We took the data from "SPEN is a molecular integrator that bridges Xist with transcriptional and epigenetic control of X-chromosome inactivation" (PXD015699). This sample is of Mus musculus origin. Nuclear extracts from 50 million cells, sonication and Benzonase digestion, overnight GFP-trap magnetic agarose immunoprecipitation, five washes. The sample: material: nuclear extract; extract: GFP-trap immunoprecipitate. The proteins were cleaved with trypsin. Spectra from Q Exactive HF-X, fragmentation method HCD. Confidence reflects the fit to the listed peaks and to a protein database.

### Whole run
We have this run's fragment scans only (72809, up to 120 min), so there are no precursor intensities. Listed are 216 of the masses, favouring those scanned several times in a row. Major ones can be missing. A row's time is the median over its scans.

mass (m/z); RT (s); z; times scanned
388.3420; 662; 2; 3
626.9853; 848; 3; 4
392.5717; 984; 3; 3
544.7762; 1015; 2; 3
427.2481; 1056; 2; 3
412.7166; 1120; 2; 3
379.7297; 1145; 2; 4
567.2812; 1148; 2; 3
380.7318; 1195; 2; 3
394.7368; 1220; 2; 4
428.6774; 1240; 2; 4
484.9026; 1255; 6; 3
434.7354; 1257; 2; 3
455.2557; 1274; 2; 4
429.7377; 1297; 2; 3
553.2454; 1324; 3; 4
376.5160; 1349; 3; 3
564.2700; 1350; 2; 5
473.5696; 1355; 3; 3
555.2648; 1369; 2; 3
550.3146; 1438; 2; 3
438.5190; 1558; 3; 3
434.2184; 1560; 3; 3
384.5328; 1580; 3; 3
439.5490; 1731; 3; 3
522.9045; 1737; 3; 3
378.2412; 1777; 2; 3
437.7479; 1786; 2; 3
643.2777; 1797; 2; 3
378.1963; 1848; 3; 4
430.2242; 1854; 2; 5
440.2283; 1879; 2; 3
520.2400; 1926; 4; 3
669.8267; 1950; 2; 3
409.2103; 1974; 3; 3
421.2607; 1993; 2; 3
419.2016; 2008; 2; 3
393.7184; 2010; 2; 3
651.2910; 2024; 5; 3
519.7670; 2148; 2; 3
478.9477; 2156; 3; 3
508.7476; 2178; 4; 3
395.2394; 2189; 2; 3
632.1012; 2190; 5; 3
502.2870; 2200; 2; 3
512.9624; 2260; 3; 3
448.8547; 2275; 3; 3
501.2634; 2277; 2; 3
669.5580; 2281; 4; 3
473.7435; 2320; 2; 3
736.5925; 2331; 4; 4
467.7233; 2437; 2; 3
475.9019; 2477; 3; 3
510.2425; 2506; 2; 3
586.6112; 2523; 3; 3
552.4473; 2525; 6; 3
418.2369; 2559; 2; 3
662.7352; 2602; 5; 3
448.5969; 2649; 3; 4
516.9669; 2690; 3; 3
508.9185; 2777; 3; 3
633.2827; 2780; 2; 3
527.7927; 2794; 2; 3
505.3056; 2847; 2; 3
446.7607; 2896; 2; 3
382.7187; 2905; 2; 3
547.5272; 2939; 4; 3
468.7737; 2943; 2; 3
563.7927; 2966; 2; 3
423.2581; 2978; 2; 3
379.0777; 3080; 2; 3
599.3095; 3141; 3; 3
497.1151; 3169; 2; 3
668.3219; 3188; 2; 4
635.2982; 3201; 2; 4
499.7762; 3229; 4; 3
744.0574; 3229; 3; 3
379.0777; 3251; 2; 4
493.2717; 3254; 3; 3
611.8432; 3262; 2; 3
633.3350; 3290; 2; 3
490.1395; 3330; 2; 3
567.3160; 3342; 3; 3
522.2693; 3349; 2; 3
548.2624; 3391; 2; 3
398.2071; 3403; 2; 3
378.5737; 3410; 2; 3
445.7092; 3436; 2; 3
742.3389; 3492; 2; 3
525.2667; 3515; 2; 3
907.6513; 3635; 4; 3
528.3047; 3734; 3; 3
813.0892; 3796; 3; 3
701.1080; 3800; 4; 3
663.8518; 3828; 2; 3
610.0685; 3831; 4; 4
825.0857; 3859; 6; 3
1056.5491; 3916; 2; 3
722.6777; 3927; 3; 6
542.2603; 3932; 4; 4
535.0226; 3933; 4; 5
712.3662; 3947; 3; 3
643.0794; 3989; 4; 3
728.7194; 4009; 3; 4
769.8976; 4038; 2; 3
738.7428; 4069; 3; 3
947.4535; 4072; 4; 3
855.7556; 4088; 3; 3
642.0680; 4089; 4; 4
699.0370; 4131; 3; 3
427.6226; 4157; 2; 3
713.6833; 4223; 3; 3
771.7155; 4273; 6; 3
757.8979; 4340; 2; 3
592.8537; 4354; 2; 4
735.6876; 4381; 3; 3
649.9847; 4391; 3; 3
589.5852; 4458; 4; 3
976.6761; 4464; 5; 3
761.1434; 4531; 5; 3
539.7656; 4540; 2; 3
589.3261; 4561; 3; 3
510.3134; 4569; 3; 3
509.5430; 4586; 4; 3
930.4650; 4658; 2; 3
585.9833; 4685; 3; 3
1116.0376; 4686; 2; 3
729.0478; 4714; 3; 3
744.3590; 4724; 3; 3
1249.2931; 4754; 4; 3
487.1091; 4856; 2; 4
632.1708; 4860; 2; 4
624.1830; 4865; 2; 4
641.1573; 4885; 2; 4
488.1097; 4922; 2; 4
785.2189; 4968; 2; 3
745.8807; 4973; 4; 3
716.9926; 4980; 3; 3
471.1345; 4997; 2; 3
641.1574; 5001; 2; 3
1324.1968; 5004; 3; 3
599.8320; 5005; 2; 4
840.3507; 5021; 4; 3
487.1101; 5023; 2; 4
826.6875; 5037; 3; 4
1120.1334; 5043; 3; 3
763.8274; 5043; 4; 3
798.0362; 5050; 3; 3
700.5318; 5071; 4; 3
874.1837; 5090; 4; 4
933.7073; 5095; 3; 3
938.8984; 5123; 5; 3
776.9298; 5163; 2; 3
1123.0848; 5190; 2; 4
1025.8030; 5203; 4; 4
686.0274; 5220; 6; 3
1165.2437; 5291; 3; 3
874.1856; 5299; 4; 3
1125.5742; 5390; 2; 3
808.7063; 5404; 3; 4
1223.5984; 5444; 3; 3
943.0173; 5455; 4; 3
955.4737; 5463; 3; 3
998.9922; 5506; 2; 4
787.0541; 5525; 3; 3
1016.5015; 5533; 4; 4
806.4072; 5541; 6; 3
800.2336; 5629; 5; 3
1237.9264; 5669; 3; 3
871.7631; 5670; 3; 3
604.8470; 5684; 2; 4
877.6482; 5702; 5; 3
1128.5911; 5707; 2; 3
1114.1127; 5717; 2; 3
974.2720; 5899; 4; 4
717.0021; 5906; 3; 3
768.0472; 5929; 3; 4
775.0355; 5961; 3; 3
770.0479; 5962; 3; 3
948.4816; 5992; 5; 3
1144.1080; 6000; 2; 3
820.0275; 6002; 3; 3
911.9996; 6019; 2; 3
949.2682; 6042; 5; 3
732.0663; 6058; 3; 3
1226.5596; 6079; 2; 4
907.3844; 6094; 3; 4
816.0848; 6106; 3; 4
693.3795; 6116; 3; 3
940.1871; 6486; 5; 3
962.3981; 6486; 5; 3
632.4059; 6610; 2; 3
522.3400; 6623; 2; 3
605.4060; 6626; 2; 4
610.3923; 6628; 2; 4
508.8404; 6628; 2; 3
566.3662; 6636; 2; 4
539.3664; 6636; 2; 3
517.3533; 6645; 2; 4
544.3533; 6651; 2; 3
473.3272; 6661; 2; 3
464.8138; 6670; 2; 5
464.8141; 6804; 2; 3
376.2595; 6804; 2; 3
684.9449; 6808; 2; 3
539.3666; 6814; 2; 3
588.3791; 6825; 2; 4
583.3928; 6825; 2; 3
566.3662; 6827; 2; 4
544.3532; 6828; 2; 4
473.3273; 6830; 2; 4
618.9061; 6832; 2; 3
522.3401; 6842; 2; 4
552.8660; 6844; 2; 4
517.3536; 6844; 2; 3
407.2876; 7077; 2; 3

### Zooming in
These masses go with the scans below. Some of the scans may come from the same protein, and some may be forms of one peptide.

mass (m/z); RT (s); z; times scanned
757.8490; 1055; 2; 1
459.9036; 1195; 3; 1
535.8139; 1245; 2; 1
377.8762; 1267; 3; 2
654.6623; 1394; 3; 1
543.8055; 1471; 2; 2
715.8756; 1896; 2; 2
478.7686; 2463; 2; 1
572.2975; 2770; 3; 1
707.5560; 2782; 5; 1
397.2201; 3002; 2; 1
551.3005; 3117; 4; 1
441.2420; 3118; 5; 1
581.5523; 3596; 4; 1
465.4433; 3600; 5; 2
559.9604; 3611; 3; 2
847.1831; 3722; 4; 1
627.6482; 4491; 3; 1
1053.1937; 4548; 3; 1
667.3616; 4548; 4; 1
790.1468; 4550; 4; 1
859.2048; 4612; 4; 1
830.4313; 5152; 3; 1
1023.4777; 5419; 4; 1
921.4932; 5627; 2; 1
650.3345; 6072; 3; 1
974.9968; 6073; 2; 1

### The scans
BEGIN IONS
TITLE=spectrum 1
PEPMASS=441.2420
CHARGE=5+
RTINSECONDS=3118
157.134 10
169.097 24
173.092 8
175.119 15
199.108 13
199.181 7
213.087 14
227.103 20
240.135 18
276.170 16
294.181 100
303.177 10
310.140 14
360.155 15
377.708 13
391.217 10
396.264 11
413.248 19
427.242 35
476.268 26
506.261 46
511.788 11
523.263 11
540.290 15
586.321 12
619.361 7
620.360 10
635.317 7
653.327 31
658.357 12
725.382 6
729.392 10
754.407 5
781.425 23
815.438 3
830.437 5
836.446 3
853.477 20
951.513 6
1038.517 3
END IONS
Possible peptides:
1. KEAEKPAVPETAGIKFPDFK | confident
Peak identities:
y2 +FK 294.181
y4 +PD 506.261
y5 +F 653.327
y6 +K 781.425
y6^2 391.217
y8^2 +GI 476.268
y9^2 +A 511.788
b5 586.321
b7 +PA 754.407
b7^2 377.708
b8 +V 853.477
b8^2 427.242
b10^2 +PE 540.290
y2-18 276.170
y5-18 635.317
b2-18 240.135
b8-17 836.446
internal-PA 169.097
internal-TA 173.092
internal-PE-28 199.108
internal-PD 213.087
internal-PE 227.103
internal-FPD 360.155

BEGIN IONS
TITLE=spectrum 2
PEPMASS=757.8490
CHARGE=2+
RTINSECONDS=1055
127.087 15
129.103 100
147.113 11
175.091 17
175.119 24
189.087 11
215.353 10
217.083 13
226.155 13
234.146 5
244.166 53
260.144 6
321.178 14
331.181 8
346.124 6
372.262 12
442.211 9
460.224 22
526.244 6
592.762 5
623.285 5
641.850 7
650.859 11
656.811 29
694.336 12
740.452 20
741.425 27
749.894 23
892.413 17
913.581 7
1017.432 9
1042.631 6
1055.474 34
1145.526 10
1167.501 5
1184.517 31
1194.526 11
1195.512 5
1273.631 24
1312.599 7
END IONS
Possible peptides:
1. AMKEYEGGRGDSSK | confident
Peak identities:
y1 +K 147.113
y2 +S 234.146
y3 +S 321.178
y9 892.413
y10 +Y 1055.474
y11 +E 1184.517
y11^2 592.762
y12 +K 1312.599
y12^2 656.811
b3 +AMK 331.181
b4 +E 460.224
b5 +Y 623.285
b11 1194.526
y1-18 129.103
y11-17 1167.501
b4-18 442.211
a2 175.091

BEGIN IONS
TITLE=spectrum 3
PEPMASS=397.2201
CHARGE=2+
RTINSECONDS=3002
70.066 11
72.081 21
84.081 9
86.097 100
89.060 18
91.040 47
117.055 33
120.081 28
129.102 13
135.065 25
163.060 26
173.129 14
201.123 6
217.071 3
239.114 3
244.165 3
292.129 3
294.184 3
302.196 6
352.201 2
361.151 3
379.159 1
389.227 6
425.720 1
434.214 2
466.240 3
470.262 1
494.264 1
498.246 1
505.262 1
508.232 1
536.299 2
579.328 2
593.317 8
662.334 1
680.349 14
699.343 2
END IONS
Possible peptides: unassigned

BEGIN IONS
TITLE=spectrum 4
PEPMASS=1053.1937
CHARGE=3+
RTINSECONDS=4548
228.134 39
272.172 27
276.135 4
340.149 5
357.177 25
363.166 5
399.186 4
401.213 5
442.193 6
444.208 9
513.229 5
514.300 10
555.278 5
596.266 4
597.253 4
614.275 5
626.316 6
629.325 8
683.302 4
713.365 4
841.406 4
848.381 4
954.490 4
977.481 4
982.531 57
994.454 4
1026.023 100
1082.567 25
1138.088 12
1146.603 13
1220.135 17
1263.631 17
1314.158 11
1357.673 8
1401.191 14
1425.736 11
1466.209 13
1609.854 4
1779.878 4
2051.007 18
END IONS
Possible peptides:
1. NLESSTSFQIPSQELASQIDPQKDIEPR | confident
Peak identities:
y2 +PR 272.172
y3 +E 401.213
y4 +I 514.300
y5 +D 629.325
y8 +PQK 982.531
y12 1425.736
y12^2 713.365
y14 +LA 1609.854
y17^2 +SQE 977.481
y18 +P 2051.007
y18^2 1026.023
y19^2 +I 1082.567
y20^2 +Q 1146.603
y21^2 +F 1220.135
y22^2 +S 1263.631
y23^2 +T 1314.158
y24^2 +S 1357.673
y25^2 +S 1401.191
b2 +NL 228.134
b3 +E 357.177
b4 +S 444.208
b9 994.454
y20-17^2 1138.088
b3-17 340.149
b5-18 513.229
b6-18 614.275
b8-18 848.381
internal-FQ 276.135
internal-SFQ 363.166
internal-PSQE 442.193
internal-PSQEL 555.278
internal-PSQELA 626.316

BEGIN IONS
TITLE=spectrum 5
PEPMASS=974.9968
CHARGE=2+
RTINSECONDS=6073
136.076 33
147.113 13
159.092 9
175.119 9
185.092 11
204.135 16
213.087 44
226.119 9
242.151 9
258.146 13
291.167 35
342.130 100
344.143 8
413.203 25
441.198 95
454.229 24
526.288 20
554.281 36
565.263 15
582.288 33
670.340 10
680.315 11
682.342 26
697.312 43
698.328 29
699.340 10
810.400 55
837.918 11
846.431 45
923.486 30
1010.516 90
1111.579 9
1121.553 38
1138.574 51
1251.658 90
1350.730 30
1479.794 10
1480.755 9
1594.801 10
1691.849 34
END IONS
Possible peptides:
1. SGIPDEVLQSILDQYSGK | confident
Peak identities:
y1 +K 147.113
y2 +G 204.135
y3 +S 291.167
y4 +Y 454.229
y5 +Q 582.288
y6 +D 697.312
y7 +L 810.400
y8 +I 923.486
y9 +S 1010.516
y10 +Q 1138.574
y11 +L 1251.658
y12 +V 1350.730
y14 +DE 1594.801
y15 +P 1691.849
y15^2 846.431
b3 +SGI 258.146
y5-17 565.263
y10-17 1121.553
y15-17^2 837.918
internal-PD-28 185.092
internal-PD 213.087
internal-LQ 242.151
internal-PDE 342.130
internal-DEV 344.143
internal-PDEV 441.198
internal-PDEVL 554.281
internal-PDEVLQ 682.342
imm. Y 136.076

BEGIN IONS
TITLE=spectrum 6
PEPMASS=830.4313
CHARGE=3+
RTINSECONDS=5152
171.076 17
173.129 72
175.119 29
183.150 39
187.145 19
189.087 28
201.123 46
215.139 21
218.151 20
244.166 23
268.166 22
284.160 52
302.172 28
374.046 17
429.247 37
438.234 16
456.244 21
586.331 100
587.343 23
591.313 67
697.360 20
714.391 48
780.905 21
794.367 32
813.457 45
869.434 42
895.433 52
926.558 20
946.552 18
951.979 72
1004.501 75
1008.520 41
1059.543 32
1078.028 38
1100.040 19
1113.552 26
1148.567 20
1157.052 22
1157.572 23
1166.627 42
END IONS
Possible peptides:
1. TSLATILDGGEENLEKNLPEFAK | fairly confident
Peak identities:
y2 +AK 218.151
y5 +PEF 591.313
y8 +KNL 946.552
y13^2 780.905
y16^2 +DGG 895.433
y17^2 +L 951.979
y18^2 +I 1008.520
b2 +TS 189.087
b3 +L 302.172
b6 +ATI 587.343
y2-17 201.123
y10-17^2 586.331
b2-18 171.076
b3-18 284.160
b5-18 456.244
internal-TI-28 187.145
internal-TI 215.139

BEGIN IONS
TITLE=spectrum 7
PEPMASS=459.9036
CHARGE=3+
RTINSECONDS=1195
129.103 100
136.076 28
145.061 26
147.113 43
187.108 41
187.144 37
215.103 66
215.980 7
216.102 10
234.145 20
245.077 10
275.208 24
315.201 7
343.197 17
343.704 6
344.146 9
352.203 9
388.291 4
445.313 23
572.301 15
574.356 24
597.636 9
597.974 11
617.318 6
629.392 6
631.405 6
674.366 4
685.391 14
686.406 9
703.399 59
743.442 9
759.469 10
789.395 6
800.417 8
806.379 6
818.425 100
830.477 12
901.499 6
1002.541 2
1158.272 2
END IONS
Possible peptides:
1. SGGSSTASGGPGSLKK | confident
Peak identities:
y1 +K 147.113
y2 +K 275.208
y3 +L 388.291
y6 +PGS 629.392
y6^2 315.201
y7 +G 686.406
y8 +G 743.442
y9 +S 830.477
y10 +A 901.499
y11 +T 1002.541
y14^2 +GSS 617.318
b2 +SG 145.061
y1-18 129.103

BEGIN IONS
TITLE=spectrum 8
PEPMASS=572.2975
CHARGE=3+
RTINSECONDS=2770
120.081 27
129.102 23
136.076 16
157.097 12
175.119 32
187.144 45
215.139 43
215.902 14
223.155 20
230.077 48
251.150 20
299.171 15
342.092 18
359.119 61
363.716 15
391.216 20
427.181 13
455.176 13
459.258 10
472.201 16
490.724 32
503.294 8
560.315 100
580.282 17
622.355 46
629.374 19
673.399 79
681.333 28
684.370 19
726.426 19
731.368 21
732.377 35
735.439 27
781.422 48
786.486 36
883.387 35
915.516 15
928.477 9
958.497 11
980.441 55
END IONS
Possible peptides:
1. KDAPPLLPSDTGQGYR | fairly confident
Peak identities:
y1 +R 175.119
y5 580.282
y6 +T 681.333
y8 +SD 883.387
y9 +P 980.441
y9^2 490.724
b6 622.355
b7 +L 735.439
imm. Y 136.076

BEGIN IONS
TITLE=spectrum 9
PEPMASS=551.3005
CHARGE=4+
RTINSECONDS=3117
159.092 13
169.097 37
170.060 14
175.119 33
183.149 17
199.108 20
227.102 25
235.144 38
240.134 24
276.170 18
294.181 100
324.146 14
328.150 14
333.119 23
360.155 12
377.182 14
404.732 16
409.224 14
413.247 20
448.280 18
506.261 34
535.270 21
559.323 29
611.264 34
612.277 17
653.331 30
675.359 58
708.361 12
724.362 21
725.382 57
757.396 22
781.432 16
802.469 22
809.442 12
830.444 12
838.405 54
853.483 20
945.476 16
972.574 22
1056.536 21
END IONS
Same neutral mass as scan 1, in a different charge state and at about the same time. Recurring here: that scan's b8, y2, y4, y5 and y6.
Possible peptides:
1. KEAEKPAVPETAGIKFPDFK | fairly confident
Peak identities:
y2 +FK 294.181
y4 +PD 506.261
y5 +F 653.331
y6 +K 781.432
y12^2 675.359
b8 853.483
y2-18 276.170
b2-18 240.134
internal-PET 328.150
internal-FPD 360.155

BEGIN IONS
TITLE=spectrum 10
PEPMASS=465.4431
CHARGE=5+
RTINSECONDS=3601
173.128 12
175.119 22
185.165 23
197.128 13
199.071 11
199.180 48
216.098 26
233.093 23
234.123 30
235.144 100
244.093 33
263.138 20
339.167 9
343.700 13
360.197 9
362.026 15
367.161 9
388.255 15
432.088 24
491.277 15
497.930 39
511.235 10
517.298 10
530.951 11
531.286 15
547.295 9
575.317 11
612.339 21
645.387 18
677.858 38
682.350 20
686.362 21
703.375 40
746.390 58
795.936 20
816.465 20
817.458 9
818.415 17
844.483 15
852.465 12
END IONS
Possible peptides:
1. VYNENLVHMIEHAQKELQK | confident
Peak identities:
y3 +LQK 388.255
y4 +E 517.298
y5 +K 645.387
y7 +AQ 844.483
y8^2 +H 491.277
y10^2 +IE 612.339
y11^2 +M 677.858
y12^2 +H 746.390
y12^3 497.930
y13^3 +V 530.951
y14^2 +L 852.465
b2 +VY 263.138
a2 235.144
internal-NE-28 216.098
internal-NE 244.093
internal-HMIE 511.235
y13^3 isotope 531.286

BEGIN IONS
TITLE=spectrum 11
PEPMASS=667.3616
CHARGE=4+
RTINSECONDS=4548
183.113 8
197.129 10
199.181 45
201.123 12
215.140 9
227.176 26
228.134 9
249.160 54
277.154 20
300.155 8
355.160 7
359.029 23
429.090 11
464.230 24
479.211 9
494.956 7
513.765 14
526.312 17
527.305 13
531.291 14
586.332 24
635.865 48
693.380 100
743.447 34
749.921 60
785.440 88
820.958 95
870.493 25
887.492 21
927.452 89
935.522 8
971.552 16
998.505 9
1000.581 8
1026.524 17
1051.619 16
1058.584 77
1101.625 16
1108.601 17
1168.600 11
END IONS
Possible peptides:
1. LQREEAAEVAALDVANIISSTGRPR | fairly confident
Peak identities:
y12^2 635.865
y13^2 +D 693.380
y14^2 +L 749.921
y15^2 +A 785.440
y16^2 +A 820.958
y17^2 +V 870.493
b8 927.452
b8^2 464.230
b9 +V 1026.524
b9^2 513.765
b11 +AA 1168.600
internal-IS-18 183.113
internal-II-28 199.181
internal-IS 201.123
internal-II 227.176
internal-NI 228.134
internal-AEV 300.155

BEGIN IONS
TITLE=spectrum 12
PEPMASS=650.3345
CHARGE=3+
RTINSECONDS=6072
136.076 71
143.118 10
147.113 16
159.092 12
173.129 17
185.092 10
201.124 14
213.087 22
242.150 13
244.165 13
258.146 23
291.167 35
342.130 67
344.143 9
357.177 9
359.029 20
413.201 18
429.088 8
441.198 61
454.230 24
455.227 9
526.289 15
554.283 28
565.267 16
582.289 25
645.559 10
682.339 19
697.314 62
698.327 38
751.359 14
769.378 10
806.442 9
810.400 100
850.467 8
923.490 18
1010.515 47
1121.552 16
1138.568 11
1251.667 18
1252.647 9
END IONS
Same neutral mass as scan 5, at another charge and at about the same time. The peaks in common include that scan's y4, y5, y6, y7, y8, y9, y10 and y11.
Possible peptides:
1. SGIPDEVLQSILDQYSGK | confident
Peak identities:
y1 +K 147.113
y3 +SG 291.167
y4 +Y 454.230
y5 +Q 582.289
y6 +D 697.314
y7 +L 810.400
y8 +I 923.490
y9 +S 1010.515
y10 +Q 1138.568
y11 +L 1251.667
b3 +SGI 258.146
b7 698.327
y5-17 565.267
y10-17 1121.552
internal-SI-28 173.129
internal-PD-28 185.092
internal-SI 201.124
internal-PD 213.087
internal-LQ 242.150
internal-PDE 342.130
internal-DEV 344.143
internal-LDQ 357.177
internal-PDEV 441.198
internal-PDEVL 554.283
internal-PDEVLQ 682.339
imm. Y 136.076

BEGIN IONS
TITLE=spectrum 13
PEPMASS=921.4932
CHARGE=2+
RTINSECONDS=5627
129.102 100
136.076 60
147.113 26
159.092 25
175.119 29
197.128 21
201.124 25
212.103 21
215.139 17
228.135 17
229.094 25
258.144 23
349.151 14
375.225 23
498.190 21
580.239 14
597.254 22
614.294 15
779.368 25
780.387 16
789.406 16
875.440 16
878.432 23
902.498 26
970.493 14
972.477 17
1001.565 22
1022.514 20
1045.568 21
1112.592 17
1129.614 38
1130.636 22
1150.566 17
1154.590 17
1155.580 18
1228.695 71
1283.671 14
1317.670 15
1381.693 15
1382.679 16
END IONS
Possible peptides:
1. TANNNVVQVIEWVVEK | fairly confident
Peak identities:
y1 +K 147.113
y3 +VE 375.225
y6 +EWV 789.406
y7 +I 902.498
y8 +V 1001.565
y9 +Q 1129.614
y10 +V 1228.695
b6 614.294
y1-18 129.102
y2-18 258.144
y9-17 1112.592
b5-17 498.190
b6-17 597.254
imm. W 159.092

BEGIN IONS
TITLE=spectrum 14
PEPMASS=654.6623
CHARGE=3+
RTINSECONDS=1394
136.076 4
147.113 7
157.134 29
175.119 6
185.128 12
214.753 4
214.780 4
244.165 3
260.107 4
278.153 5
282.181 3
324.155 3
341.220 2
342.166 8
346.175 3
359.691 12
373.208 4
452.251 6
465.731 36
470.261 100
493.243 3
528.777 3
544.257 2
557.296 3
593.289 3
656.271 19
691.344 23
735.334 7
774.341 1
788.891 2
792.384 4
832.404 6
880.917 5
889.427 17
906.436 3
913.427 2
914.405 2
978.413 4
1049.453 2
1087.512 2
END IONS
Possible peptides:
1. ALNSQRKEENTPTSQMK | confident
Peak identities:
y1 +K 147.113
y2 +M 278.153
y4 +SQ 493.243
y6 +PT 691.344
y6^2 346.175
y7 +T 792.384
y8 +N 906.436
y13^2 788.891
y14^2 +S 832.404
y15^2 +N 889.427
y15^3 593.289
b2 +AL 185.128
b9^2 528.777
y15-17^2 880.917
a2 157.134

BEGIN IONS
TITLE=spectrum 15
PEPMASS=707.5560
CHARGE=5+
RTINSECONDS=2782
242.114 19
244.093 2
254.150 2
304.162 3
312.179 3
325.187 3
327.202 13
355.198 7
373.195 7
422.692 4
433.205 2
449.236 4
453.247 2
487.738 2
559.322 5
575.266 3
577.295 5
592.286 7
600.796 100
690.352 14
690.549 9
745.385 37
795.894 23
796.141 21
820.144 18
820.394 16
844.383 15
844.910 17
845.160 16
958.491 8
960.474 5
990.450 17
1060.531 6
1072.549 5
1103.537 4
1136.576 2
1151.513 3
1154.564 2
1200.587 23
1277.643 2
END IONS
Possible peptides:
1. SPGLGGGEGGSHGVIQDLSLLHQHAQQQPAQHHR | fairly confident
Peak identities:
y2 +HR 312.179
y3 +H 449.236
y4 +Q 577.295
y6 +PA 745.385
y6^2 373.195
y10 1200.587
y10^2 600.796
y16^2 958.491
y18^2 +DL 1072.549
y19^2 +Q 1136.576
y30^3 1060.531
b3 +SPG 242.114
b4 +L 355.198
b14^2 575.266
b22^3 690.352
y10-17^2 592.286
a4 327.202
internal-QD 244.093
internal-PGLG 325.187

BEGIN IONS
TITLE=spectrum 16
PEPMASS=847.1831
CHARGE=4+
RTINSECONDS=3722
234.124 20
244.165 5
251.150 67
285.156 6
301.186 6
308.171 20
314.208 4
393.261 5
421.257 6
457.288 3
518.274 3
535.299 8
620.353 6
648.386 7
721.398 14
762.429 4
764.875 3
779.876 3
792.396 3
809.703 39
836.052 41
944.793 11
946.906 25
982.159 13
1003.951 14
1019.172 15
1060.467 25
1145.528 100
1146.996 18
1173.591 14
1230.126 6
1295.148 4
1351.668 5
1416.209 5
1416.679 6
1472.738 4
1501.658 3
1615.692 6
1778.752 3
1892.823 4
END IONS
Possible peptides:
1. TIVQLENEIYQIKQQHGEANKENIRQDF | fairly confident
Peak identities:
y6 792.396
y19^2 1173.591
y20^2 +I 1230.126
y22^2 +NE 1351.668
y23^2 +E 1416.209
y24^2 +L 1472.738
y24^3 982.159
b3 +TIV 314.208

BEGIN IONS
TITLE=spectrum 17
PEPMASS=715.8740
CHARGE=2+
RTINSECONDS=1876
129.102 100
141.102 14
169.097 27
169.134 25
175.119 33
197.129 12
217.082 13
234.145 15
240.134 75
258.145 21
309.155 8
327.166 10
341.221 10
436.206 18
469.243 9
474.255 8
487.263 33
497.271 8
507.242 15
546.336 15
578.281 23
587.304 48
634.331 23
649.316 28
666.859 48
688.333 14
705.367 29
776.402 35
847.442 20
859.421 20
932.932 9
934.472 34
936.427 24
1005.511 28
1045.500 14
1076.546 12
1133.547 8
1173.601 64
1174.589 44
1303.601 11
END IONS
Possible peptides:
1. KEPAASAAAFPSQR | confident
Peak identities:
y1 +R 175.119
y4 +PSQ 487.263
y5 +F 634.331
y6 +A 705.367
y7 +A 776.402
y8 +A 847.442
y9 +S 934.472
y10 +A 1005.511
y11 +A 1076.546
y12 +P 1173.601
y12^2 587.304
b2 +KE 258.145
b5 +PAA 497.271
b2-18 240.134
internal-PA-28 141.102
internal-PA 169.097
internal-PAAS 327.166
internal-PAASAA 469.243

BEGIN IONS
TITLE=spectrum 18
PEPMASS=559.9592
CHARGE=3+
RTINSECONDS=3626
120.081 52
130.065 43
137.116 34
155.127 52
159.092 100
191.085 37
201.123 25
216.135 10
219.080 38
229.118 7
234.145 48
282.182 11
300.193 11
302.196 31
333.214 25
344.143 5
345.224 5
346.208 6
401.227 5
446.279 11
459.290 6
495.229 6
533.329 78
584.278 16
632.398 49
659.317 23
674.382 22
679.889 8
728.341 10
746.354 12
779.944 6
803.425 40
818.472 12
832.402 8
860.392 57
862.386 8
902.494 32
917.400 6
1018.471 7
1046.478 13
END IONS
Possible peptides:
1. LREMESNWVSLVSK | confident
Peak identities:
y2 +SK 234.145
y3 +V 333.214
y5 +SL 533.329
y6 +V 632.398
y7 +W 818.472
b5 659.317
b6 +S 746.354
b7 +N 860.392
b8 +W 1046.478
y2-18 216.135
y7-17^2 401.227
b6-18 728.341
a7 832.402
internal-SL 201.123
internal-VSL-18 282.182
internal-VSL 300.193
imm. W 159.092

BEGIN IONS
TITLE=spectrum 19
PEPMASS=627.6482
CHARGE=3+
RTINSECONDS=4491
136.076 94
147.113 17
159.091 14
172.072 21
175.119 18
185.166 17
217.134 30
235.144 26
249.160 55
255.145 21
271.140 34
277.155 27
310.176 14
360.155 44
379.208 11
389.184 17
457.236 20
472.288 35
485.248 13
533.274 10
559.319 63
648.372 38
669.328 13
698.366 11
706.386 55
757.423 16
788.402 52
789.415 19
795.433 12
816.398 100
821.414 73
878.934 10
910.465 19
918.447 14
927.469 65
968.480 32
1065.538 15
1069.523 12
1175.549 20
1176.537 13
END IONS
Possible peptides:
1. AGEARPSFPFDFSSLPR | confident
Peak identities:
y1 +R 175.119
y4 +SLP 472.288
y5 +S 559.319
y6 +F 706.386
y7 +D 821.414
y8 +F 968.480
y9 +P 1065.538
y9^2 533.274
b5 485.248
b7 +PS 669.328
b8 +F 816.398
b9^2 +P 457.236
b11 +FD 1175.549
y2-17 255.145
a8 788.402
internal-PFD 360.155

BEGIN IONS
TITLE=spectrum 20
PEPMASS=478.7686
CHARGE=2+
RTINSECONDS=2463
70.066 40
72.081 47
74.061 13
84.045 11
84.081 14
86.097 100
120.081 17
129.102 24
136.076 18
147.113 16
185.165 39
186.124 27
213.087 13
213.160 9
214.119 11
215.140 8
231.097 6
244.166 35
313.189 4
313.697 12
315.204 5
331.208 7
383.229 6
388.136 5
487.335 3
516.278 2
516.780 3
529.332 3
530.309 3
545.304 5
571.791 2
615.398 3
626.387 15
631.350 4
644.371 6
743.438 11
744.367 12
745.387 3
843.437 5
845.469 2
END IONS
Possible peptides:
1. LVEEELPK | fairly confident
Peak identities:
y1 +K 147.113
y2 +P 244.166
b2 +LV 213.160
y1-18 129.102
a2 185.165
internal-EEE 388.136
imm. P 70.066
imm. V 72.081
imm. E-18 84.045
imm. K-17 84.081
imm. L/I 86.097

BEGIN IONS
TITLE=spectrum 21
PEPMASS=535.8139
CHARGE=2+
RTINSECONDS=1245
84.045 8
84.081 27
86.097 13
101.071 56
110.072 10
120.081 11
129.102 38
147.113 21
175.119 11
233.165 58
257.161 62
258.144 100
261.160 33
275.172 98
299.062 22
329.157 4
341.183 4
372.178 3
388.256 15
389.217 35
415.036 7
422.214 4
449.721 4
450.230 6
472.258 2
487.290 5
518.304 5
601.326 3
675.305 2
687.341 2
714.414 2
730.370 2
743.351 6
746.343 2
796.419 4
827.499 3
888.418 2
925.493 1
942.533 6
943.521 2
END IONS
Possible peptides:
1. KDIINPDKK | fairly confident
Peak identities:
y1 +K 147.113
y4 +PDK 487.290
y5 +N 601.326
y6 +I 714.414
y7 +I 827.499
y8 +D 942.533
b7 796.419
y1-18 129.102
y8-17 925.493
imm. K-17 84.081
imm. L/I 86.097

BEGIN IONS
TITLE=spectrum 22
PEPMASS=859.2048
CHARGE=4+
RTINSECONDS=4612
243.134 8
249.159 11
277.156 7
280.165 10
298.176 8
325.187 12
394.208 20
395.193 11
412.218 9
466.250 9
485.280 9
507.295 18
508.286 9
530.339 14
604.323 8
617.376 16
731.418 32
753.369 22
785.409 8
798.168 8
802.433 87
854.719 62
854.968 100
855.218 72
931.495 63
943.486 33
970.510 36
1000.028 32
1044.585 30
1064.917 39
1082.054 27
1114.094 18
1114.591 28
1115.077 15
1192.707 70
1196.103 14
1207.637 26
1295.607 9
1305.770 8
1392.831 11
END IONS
Possible peptides:
1. LDPSIFESLQKERVEAGDVIYIEANSGAVKR | tentative
Peak identities:
y5 530.339
y6 +S 617.376
y7 +N 731.418
y9 +EA 931.495
y9^2 466.250
y10 +I 1044.585
y11 +Y 1207.637
y11^2 604.323
b20^2 1114.094
b4-18 395.193
b5-18 508.286
a3 298.176
p-18^4 854.719
p-18^4 isotope 854.968
p-18^4 2nd isotope 855.218
b20^2 isotope 1114.591

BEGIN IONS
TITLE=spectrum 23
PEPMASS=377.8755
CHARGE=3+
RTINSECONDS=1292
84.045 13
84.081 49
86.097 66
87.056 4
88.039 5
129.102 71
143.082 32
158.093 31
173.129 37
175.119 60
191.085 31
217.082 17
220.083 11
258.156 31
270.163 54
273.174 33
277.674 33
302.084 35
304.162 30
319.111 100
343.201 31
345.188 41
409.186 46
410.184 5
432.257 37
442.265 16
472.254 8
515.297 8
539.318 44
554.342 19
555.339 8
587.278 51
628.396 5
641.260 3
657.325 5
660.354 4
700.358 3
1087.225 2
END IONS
Possible peptides:
1. RSVEDLKER | confident
Peak identities:
y1 +R 175.119
y2 +E 304.162
y3 +K 432.257
y4^2 +L 273.174
b4 472.254
b5 +D 587.278
b6 +L 700.358
y1-17 158.093
imm. E-18 84.045
imm. K-17 84.081
imm. L/I 86.097
imm. D 88.039

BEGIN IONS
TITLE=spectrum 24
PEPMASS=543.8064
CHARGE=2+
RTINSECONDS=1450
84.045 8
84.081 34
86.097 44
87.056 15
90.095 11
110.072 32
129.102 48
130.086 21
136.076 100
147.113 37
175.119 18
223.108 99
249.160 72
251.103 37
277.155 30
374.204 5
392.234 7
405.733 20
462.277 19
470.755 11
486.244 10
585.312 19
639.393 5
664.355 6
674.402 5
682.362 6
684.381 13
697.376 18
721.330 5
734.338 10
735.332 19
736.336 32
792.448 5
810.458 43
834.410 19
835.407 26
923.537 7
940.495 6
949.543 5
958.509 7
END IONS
Possible peptides:
1. YLLQRHEK | confident
Peak identities:
y1 +K 147.113
y5 697.376
y6 +L 810.458
y6^2 405.733
y7 +L 923.537
y7^2 462.277
b2 +YL 277.155
b5 +LQR 674.402
b7 +HE 940.495
b7^2 470.755
y1-18 129.102
y1-17 130.086
y6-18 792.448
a2 249.160
imm. E-18 84.045
imm. K-17 84.081
imm. L/I 86.097
imm. H 110.072
imm. Y 136.076

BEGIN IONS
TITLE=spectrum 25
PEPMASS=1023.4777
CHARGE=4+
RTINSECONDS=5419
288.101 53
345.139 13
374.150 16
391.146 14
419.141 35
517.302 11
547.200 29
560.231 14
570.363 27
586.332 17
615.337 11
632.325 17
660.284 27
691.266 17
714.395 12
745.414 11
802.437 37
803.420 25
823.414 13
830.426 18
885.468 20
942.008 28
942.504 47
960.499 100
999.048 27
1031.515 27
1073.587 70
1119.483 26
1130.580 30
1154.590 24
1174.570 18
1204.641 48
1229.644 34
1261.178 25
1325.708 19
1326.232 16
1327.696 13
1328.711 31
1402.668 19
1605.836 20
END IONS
Possible peptides:
1. TNESQMSNNINMQSYSVEMPTVSTSGSIIGTGIDELQK | fairly confident
Peak identities:
y4 517.302
y5 +D 632.325
y6 +I 745.414
y7 +G 802.437
y9 +GT 960.499
y10 +I 1073.587
y16 1605.836
y16^2 803.420
b3 +TNE 345.139
b5 +SQ 560.231
b6 +M 691.266
b10 1119.483
y8-18 885.468
y9-18 942.504
internal-NMQ 374.150

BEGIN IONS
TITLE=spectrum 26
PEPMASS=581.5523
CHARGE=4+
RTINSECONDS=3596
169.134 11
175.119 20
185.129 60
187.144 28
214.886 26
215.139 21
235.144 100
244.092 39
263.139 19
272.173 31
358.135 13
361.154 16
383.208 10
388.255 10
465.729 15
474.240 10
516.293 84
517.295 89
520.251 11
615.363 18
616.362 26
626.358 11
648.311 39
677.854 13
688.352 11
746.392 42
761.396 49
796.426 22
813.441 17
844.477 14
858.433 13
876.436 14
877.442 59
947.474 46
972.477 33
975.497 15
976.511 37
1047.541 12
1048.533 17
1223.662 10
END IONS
The same neutral mass as scan 10, in a different charge state and at about the same time. Recurring here: scan 10's b2, y3, y4, y7, y11^2 and y12^2.
Possible peptides:
1. VYNENLVHMIEHAQKELQK | fairly confident
Peak identities:
y3 +LQK 388.255
y4 +E 517.295
y7 +AQK 844.477
y10 +IEH 1223.662
y11^2 +M 677.854
y12^2 +H 746.392
b2 +VY 263.139
a2 235.144
internal-NEN 358.135

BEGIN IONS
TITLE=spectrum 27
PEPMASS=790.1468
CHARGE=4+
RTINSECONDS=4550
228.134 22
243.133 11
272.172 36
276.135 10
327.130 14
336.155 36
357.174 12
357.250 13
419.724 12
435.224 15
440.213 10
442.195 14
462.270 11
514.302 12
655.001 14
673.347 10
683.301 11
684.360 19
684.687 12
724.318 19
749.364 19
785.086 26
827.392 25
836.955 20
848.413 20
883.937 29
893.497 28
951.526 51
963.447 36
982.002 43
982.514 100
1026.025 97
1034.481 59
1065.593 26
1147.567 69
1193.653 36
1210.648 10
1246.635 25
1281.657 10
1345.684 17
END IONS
Same neutral mass as scan 4, at another charge and at about the same time. Recurring here: that scan's b2, b3, y2, y4, y8 and y18^2.
Possible peptides:
1. NLESSTSFQIPSQELASQIDPQKDIEPR | fairly confident
Peak identities:
y2 +PR 272.172
y4 +IE 514.302
y8 982.514
y10 +ID 1210.648
y18^2 1026.025
y18^3 684.360
b2 +NL 228.134
b3 +E 357.174
internal-TSF 336.155
internal-PSQE 442.195

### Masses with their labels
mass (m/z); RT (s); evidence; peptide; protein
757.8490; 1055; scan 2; AMKEYEGGRGDSSK; Ssrp1
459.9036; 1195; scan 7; SGGSSTASGGPGSLKK; Scaf1
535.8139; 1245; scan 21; KDIINPDKK; Dmap1
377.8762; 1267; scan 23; RSVEDLKER; Dmap1
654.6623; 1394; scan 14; ALNSQRKEENTPTSQMK; Tut4
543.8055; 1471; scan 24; YLLQRHEK; Znf281 (or a close relative)
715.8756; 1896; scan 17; KEPAASAAAFPSQR; Znf281
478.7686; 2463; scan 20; LVEEELPK; Hirip3
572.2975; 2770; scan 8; KDAPPLLPSDTGQGYR; Dmap1
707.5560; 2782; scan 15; SPGLGGGEGGSHGVIQDLSLLHQHAQQQPAQHHR; Znf281
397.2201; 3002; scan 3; unknown; -
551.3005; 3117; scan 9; KEAEKPAVPETAGIKFPDFK; Dmap1
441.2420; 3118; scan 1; KEAEKPAVPETAGIKFPDFK; Dmap1
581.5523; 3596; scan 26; VYNENLVHMIEHAQKELQK; Bcas2
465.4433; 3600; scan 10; VYNENLVHMIEHAQKELQK; Bcas2
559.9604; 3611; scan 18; LREMESNWVSLVSK; Bcas2
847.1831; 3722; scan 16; TIVQLENEIYQIKQQHGEANKENIRQDF; Bcas2
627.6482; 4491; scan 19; AGEARPSFPFDFSSLPR; Mtbp
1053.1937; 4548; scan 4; NLESSTSFQIPSQELASQIDPQKDIEPR; Znf281
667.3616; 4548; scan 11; LQREEAAEVAALDVANIISSTGRPR; Hirip3
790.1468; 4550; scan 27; NLESSTSFQIPSQELASQIDPQKDIEPR; Znf281
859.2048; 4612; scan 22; LDPSIFESLQKERVEAGDVIYIEANSGAVKR (uncertain); Ruvbl1, if the peptide is right
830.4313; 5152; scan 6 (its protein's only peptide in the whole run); TSLATILDGGEENLEKNLPEFAK; Nelfcd (rests on one peptide)
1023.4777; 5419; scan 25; TNESQMSNNINMQSYSVEMPTVSTSGSIIGTGIDELQK; Znf281
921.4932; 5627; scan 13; TANNNVVQVIEWVVEK; Mtbp
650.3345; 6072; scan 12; SGIPDEVLQSILDQYSGK; Znf281
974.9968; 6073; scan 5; SGIPDEVLQSILDQYSGK; Znf281

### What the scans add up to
- Scans 1, 8, 9, 21 and 23: 4 peptides of DNA methyltransferase 1-associated protein 1 (Dmap1, Q9JI44). These scans cover residues 28-36, 66-81, 186-194 and 297-316 of its 468 residues.
- Scans 4, 5, 12, 15, 17, 24, 25 and 27: 6 peptides of Zinc finger protein 281 (Znf281, Q99LI5). These scans cover residues 101-114, 159-192, 299-306, 420-457, 597-614 and 794-821 of its 893 residues. 1 of the peptides could also come from a close relative.
- Scans 10, 16, 18 and 26: 3 peptides of Pre-mRNA-splicing factor SPF27 (Bcas2, Q9D287). These scans cover residues 137-155, 178-191 and 198-225 of its 225 residues.
- Scans 11 and 20: 2 peptides of HIRA-interacting protein 3 (Hirip3, Q8BLH7). These scans cover residues 53-60 and 527-551 of its 601 residues.
- Scans 13 and 19: 2 peptides of Mdm2-binding protein (Mtbp, Q8BJS8). These scans cover residues 435-451 and 875-890 of its 894 residues.